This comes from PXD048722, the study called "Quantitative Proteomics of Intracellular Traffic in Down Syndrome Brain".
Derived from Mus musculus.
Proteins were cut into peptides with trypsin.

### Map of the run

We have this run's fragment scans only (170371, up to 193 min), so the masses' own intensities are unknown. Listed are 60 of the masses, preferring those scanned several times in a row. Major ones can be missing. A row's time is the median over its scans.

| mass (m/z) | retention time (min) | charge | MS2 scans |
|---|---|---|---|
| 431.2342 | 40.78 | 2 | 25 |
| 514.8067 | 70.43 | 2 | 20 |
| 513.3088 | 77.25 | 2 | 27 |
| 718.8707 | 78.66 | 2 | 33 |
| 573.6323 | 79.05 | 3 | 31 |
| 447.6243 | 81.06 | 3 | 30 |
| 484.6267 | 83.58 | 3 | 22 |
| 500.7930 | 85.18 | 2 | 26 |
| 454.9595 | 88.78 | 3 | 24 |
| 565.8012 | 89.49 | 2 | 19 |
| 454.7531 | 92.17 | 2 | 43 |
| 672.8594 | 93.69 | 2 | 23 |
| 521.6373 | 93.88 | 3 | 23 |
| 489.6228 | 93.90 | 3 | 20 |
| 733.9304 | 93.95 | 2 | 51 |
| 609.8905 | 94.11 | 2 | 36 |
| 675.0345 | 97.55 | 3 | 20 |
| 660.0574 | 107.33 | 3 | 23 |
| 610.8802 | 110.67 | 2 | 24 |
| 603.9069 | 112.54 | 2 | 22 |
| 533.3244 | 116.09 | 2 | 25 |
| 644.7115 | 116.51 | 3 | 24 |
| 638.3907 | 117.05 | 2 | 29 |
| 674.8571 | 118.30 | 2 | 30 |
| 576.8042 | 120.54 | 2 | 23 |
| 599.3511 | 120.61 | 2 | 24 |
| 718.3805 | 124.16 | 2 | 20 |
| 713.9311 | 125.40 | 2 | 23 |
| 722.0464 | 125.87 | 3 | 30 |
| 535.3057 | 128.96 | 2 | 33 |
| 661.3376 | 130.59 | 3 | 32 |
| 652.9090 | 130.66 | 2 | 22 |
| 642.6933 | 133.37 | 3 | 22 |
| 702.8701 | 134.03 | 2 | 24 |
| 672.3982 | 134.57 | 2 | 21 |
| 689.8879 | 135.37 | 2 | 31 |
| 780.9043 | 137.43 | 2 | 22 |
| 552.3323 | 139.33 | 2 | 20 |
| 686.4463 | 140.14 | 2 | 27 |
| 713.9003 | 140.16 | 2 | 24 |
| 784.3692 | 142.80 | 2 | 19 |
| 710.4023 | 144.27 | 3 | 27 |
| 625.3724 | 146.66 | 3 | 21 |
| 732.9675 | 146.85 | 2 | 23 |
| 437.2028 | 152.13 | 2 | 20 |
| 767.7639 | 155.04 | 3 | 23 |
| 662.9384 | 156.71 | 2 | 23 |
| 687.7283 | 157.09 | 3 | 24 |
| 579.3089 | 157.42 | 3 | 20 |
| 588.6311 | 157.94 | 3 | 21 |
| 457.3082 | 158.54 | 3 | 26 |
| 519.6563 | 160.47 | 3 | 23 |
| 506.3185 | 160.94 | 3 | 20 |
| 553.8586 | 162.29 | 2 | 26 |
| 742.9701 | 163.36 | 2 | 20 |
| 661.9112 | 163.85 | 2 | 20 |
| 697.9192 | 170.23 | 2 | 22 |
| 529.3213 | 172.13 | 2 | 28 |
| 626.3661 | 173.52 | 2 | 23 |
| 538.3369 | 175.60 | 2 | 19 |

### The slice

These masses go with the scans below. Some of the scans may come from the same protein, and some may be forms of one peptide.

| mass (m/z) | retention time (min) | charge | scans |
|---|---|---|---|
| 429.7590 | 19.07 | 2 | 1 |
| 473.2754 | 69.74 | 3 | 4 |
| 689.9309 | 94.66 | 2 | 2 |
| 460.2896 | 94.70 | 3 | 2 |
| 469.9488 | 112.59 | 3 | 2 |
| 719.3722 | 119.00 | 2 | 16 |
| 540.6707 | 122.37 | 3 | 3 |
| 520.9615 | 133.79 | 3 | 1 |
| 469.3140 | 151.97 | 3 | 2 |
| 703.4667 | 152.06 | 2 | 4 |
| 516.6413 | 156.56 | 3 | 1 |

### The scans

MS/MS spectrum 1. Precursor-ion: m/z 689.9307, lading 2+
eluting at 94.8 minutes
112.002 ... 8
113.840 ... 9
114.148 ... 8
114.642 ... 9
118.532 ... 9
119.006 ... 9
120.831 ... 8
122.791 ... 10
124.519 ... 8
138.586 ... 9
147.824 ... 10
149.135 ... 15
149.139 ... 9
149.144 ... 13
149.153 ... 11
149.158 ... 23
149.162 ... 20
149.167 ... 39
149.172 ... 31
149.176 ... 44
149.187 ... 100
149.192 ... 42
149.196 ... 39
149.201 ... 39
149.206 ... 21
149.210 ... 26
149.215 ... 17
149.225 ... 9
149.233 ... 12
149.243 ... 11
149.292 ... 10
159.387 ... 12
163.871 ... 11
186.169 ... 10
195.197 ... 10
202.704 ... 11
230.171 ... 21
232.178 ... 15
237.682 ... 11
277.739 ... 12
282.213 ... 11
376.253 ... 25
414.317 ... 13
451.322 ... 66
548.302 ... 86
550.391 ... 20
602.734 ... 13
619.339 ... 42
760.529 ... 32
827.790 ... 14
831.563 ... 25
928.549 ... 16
Ion assignments: y(1) +K(tmtpro) (451.322) | y(2) +V (550.391) | y(4) +PL (760.529) | y(5) +A (831.563) | b(1) +(tmtpro)-A (376.253) | b(3) +GD (548.302) | b(4) +A (619.339) | b(7) +PLV (928.549)
Call: (tmtpro)-AGDAPLVK(tmtpro) [0.99]

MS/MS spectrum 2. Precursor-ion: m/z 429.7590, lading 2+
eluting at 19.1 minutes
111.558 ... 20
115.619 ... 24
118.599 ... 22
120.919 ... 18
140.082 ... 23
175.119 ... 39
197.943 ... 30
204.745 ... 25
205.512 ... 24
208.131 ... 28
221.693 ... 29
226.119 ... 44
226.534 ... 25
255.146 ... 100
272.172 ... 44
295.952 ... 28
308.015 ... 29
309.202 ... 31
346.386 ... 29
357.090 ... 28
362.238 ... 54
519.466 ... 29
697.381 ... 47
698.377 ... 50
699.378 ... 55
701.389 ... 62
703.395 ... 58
Ion assignments: -
Call: no confident match

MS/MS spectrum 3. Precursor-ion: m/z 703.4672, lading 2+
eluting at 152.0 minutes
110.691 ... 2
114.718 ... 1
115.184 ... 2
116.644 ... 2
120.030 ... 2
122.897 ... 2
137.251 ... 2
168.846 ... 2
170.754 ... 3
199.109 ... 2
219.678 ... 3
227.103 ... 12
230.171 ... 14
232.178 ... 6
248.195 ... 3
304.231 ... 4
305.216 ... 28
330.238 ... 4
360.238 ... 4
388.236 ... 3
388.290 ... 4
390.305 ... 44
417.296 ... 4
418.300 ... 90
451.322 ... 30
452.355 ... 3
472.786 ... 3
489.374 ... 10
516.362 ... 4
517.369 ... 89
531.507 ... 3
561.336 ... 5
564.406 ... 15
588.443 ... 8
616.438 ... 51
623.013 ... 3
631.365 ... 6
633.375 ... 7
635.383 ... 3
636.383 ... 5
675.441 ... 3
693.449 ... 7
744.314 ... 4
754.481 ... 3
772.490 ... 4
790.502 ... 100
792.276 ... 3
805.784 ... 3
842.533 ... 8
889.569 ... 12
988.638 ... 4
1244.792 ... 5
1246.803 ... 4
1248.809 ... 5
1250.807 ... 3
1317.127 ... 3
Ion assignments: y(1) +K(tmtpro) (451.322) | y(2) +I (564.406) | y(3) +E (693.449) | y(4) +P (790.502) | y(5) +V (889.569) | y(6) +V (988.638) | b(1) +(tmtpro)-I (418.300) | b(2) +V (517.369) | b(3) +V (616.438) | b(5) +PE (842.533) | y(3)-H2O (675.441) | y(4)-H2O (772.490) | a(1) (390.305) | a(2) (489.374) | a(3) (588.443) | internal PE-CO (199.109) | internal PE (227.103) | cleaved tag (305.216)
Call: (tmtpro)-IVVPEIK(tmtpro) [0.99]

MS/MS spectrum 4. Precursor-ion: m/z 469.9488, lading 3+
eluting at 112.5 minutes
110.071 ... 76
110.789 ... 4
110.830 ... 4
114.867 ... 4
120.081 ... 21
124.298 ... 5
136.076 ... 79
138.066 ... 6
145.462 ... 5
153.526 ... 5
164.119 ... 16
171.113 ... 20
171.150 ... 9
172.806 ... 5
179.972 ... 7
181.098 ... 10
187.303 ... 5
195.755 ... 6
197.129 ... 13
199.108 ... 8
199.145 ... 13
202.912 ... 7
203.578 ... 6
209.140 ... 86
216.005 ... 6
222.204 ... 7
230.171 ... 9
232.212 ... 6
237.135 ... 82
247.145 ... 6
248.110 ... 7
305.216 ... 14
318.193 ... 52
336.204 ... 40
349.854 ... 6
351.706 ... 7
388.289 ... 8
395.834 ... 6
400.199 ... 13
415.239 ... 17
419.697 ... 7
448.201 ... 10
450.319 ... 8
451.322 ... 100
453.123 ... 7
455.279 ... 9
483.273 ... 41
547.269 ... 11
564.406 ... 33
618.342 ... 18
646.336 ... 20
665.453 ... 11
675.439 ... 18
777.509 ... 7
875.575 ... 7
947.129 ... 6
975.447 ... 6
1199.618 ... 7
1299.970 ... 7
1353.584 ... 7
Ion assignments: y(1) +K(tmtpro) (451.322) | y(2) +L (564.406) | y(3) +T (665.453) | b(2) +HV (237.135) | b(3) +V (336.204) | b(4) +F (483.273) | b(5) +Y (646.336) | b(3)-H2O (318.193) | a(2) (209.140) | a(4) (455.279) | a(5) (618.342) | internal PT-CO (171.113) | internal VV-CO (171.150) | internal PT-H2O (181.098) | internal PT (199.108) | internal VV (199.145) | internal VF (247.145) | imm. H (110.071) | imm. F (120.081) | imm. Y (136.076) | cleaved tag (305.216)
Call: HVVFYPTLK(tmtpro) [0.99]

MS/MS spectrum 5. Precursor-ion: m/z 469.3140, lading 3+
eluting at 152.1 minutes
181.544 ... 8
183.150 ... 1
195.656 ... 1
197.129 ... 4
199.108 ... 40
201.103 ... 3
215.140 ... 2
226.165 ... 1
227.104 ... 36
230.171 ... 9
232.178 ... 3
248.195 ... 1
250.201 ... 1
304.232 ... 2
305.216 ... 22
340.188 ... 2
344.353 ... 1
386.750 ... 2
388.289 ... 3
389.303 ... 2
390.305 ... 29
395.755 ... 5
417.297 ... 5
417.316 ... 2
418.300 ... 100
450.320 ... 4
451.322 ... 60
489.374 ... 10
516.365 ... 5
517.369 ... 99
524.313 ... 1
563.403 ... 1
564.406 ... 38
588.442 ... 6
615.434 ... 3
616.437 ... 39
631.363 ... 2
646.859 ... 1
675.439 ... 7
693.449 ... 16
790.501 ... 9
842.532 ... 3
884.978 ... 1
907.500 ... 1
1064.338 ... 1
Same neutral mass as scan 3, at another charge and at about the same time. Shared peaks include that scan's b(1), b(2), b(3), b(5), y(1), y(2), y(3) and y(4).
Ion assignments: y(1) +K(tmtpro) (451.322) | y(1)²⁺ (226.165) | y(2) +I (564.406) | y(3) +E (693.449) | y(4) +P (790.501) | y(4)²⁺ (395.755) | b(1) +(tmtpro)-I (418.300) | b(2) +V (517.369) | b(3) +V (616.437) | b(5) +PE (842.532) | y(3)-H2O (675.439) | y(4)-H2O²⁺ (386.750) | a(1) (390.305) | a(2) (489.374) | a(3) (588.442) | internal VP (197.129) | internal PE-CO (199.108) | internal PE (227.104) | internal PEI (340.188) | cleaved tag (305.216)
Call: (tmtpro)-IVVPEIK(tmtpro) [0.99]

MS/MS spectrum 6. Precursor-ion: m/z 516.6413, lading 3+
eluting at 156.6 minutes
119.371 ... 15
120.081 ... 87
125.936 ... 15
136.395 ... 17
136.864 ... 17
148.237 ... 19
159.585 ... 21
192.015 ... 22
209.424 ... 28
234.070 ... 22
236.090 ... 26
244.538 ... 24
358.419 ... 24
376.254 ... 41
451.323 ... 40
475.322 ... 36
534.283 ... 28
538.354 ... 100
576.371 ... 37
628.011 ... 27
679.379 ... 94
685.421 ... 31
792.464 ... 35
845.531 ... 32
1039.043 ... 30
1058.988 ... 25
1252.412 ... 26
Ion assignments: y(1) +K(tmtpro) (451.323) | y(2) +S (538.354) | y(3) +F (685.421) | b(1) +(tmtpro)-A (376.254) | b(2) +V (475.322) | b(3) +T (576.371) | b(4) +C (679.379) | b(5) +I (792.464) | imm. F (120.081)
Call: (tmtpro)-AVTCIAFSK(tmtpro) [0.99]

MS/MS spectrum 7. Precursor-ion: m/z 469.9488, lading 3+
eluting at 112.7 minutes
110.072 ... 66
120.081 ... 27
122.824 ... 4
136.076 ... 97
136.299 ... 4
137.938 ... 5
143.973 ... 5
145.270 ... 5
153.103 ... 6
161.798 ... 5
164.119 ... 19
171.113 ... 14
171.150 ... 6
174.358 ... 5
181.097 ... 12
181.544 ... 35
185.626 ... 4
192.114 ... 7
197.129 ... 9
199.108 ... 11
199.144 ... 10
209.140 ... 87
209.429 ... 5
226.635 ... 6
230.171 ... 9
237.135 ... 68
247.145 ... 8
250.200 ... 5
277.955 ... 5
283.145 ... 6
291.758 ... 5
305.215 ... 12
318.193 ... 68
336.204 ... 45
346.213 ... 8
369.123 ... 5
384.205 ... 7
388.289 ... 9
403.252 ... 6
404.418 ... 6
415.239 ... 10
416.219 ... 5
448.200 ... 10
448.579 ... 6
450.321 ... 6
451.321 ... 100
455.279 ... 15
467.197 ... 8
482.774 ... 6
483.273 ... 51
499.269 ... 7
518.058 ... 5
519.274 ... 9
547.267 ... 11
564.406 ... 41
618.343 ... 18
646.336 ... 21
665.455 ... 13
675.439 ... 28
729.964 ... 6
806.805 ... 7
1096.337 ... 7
Same precursor as scan 4 and at about the same time. The peaks in common include scan 4's b(2), b(3), b(4), b(5), y(1), y(2) and y(3).
Ion assignments: y(1) +K(tmtpro) (451.321) | y(2) +L (564.406) | y(3) +T (665.455) | b(2) +HV (237.135) | b(3) +V (336.204) | b(4) +F (483.273) | b(5) +Y (646.336) | b(3)-H2O (318.193) | a(2) (209.140) | a(4) (455.279) | a(5) (618.343) | internal PT-CO (171.113) | internal VV-CO (171.150) | internal PT-H2O (181.097) | internal PT (199.108) | internal VV (199.144) | internal VF (247.145) | internal VVF (346.213) | imm. H (110.072) | imm. F (120.081) | imm. Y (136.076) | cleaved tag (305.215)
Call: HVVFYPTLK(tmtpro) [0.99]

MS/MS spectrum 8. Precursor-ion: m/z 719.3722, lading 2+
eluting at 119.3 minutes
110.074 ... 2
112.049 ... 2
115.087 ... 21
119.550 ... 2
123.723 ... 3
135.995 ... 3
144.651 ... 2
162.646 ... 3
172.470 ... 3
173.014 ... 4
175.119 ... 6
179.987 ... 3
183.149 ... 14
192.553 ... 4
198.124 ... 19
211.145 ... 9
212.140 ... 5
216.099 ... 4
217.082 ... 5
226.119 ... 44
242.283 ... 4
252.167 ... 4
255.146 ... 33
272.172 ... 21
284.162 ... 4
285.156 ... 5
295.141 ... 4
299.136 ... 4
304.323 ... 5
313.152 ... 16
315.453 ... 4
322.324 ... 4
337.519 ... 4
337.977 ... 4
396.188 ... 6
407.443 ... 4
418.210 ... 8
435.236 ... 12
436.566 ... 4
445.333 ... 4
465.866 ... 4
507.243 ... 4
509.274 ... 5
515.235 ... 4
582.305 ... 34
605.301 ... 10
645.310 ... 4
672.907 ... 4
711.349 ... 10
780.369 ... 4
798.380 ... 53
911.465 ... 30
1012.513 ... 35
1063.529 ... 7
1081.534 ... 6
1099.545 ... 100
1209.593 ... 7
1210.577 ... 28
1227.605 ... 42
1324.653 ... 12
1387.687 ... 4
Ion assignments: -
Call: no peptide assigned

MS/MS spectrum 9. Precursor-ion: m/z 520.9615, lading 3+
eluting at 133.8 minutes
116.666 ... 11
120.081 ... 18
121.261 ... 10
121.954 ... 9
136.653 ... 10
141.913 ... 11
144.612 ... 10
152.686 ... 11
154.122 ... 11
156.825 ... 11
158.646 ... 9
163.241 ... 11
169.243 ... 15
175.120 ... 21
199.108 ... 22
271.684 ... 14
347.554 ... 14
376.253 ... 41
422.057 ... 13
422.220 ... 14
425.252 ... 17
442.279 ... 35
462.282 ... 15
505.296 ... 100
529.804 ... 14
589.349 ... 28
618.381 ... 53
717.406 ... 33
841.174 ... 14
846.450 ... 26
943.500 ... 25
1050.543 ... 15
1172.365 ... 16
Ion assignments: y(1) +R (175.120) | y(4) +GPI (442.279) | y(5) +F (589.349) | y(6) +Q (717.406) | y(7) +E (846.450) | y(8) +P (943.500) | b(1) +(tmtpro)-A (376.253) | b(2) +E (505.296) | b(3) +I (618.381) | y(4)-NH3 (425.252) | imm. F (120.081)
Call: (tmtpro)-AEIPEQFGPIR [0.99]

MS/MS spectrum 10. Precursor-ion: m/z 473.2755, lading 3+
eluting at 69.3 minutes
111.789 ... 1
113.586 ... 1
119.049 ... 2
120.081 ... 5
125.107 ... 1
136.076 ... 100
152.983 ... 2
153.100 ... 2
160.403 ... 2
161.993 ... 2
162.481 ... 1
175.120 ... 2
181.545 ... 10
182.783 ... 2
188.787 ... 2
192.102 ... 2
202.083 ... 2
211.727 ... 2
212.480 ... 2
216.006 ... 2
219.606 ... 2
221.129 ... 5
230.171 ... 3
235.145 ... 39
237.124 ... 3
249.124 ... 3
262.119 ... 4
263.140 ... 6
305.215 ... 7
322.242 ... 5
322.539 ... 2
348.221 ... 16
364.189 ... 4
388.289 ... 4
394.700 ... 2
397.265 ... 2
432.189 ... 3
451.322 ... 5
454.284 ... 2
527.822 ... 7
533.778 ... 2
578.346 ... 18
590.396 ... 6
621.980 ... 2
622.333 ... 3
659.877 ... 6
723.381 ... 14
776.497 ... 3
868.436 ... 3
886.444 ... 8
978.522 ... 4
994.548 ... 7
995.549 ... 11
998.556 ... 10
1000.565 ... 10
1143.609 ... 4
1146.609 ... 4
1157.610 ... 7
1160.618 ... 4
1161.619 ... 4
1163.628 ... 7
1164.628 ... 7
Ion assignments: -
Call: unidentified

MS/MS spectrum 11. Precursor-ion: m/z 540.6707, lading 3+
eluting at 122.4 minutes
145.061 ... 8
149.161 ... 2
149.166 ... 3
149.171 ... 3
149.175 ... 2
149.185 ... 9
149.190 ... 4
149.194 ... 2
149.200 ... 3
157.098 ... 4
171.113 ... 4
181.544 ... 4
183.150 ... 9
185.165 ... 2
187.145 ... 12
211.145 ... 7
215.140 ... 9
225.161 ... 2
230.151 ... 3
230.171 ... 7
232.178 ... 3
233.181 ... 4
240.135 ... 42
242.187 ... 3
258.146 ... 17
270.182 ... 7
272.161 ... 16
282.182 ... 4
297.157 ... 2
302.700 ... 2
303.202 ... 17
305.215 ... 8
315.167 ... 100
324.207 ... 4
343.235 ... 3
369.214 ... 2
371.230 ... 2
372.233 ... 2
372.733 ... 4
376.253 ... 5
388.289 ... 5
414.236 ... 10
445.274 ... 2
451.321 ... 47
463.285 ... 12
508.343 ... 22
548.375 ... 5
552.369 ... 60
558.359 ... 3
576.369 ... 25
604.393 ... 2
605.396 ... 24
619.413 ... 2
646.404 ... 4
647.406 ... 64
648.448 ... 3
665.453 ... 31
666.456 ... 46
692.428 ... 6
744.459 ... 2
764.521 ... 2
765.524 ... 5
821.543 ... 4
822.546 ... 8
Ion assignments: y(1) +K(tmtpro) (451.321) | y(2) +G (508.343) | y(3) +P (605.396) | y(3)²⁺ (303.202) | y(4) +S (692.428) | b(1) +(tmtpro)-A (376.253) | b(2) +S (463.285) | b(3) +L (576.369) | b(4) +A (647.406) | b(5) +P (744.459) | b(2)-H2O (445.274) | b(3)-H2O (558.359) | a(3) (548.375) | a(4) (619.413) | internal SLA (272.161) | internal LAP (282.182) | internal SLAP (369.214) | cleaved tag (305.215)
Call: (tmtpro)-ASLAPLASPGK(tmtpro) [0.99]

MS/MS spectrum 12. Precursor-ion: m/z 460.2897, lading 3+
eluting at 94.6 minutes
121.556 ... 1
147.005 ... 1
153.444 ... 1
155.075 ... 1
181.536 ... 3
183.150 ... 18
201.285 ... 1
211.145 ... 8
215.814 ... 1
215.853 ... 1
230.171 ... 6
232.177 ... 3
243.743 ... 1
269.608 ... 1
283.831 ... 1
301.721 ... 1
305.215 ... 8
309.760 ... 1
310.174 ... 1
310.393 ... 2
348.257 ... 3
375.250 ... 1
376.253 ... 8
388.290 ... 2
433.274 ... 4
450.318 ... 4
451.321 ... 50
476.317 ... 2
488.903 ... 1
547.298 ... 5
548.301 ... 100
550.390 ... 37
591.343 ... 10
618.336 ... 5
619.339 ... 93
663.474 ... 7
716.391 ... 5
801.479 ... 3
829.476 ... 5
The same neutral mass as scan 1, at another charge and at about the same time. Shared peaks include scan 1's b(1), b(3), b(4), y(1) and y(2).
Ion assignments: y(1) +K(tmtpro) (451.321) | y(2) +V (550.390) | y(3) +L (663.474) | b(1) +(tmtpro)-A (376.253) | b(2) +G (433.274) | b(3) +D (548.301) | b(4) +A (619.339) | b(5) +P (716.391) | b(6) +L (829.476) | a(1) (348.257) | a(4) (591.343) | a(6) (801.479) | internal PL-CO (183.150) | internal PL (211.145) | cleaved tag (305.215)
Call: (tmtpro)-AGDAPLVK(tmtpro) [0.99]

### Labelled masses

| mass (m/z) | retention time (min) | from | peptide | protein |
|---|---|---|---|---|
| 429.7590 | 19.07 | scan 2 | unlabelled | - |
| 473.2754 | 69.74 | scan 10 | unlabelled | - |
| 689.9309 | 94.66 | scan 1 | (tmtpro)-AGDAPLVK(tmtpro) | Pcdh9 |
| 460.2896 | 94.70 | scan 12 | (tmtpro)-AGDAPLVK(tmtpro) | Pcdh9 |
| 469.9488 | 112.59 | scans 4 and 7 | HVVFYPTLK(tmtpro) | Chid1 |
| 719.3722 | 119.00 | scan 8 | unlabelled | - |
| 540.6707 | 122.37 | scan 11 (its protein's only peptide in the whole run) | (tmtpro)-ASLAPLASPGK(tmtpro) | Rab11fip5 (rests on one peptide) |
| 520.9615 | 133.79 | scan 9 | (tmtpro)-AEIPEQFGPIR | Eml1 |
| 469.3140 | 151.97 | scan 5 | (tmtpro)-IVVPEIK(tmtpro) | Camkk2 |
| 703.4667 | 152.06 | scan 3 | (tmtpro)-IVVPEIK(tmtpro) | Camkk2 |
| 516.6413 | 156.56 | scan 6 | (tmtpro)-AVTCIAFSK(tmtpro) | Eml1 |

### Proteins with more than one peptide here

- Scans 6 and 9: 2 peptides of Echinoderm microtubule-associated protein-like 1 (Eml1, Q05BC3). These scans cover residues 326-334 and 496-506 of its 814 residues.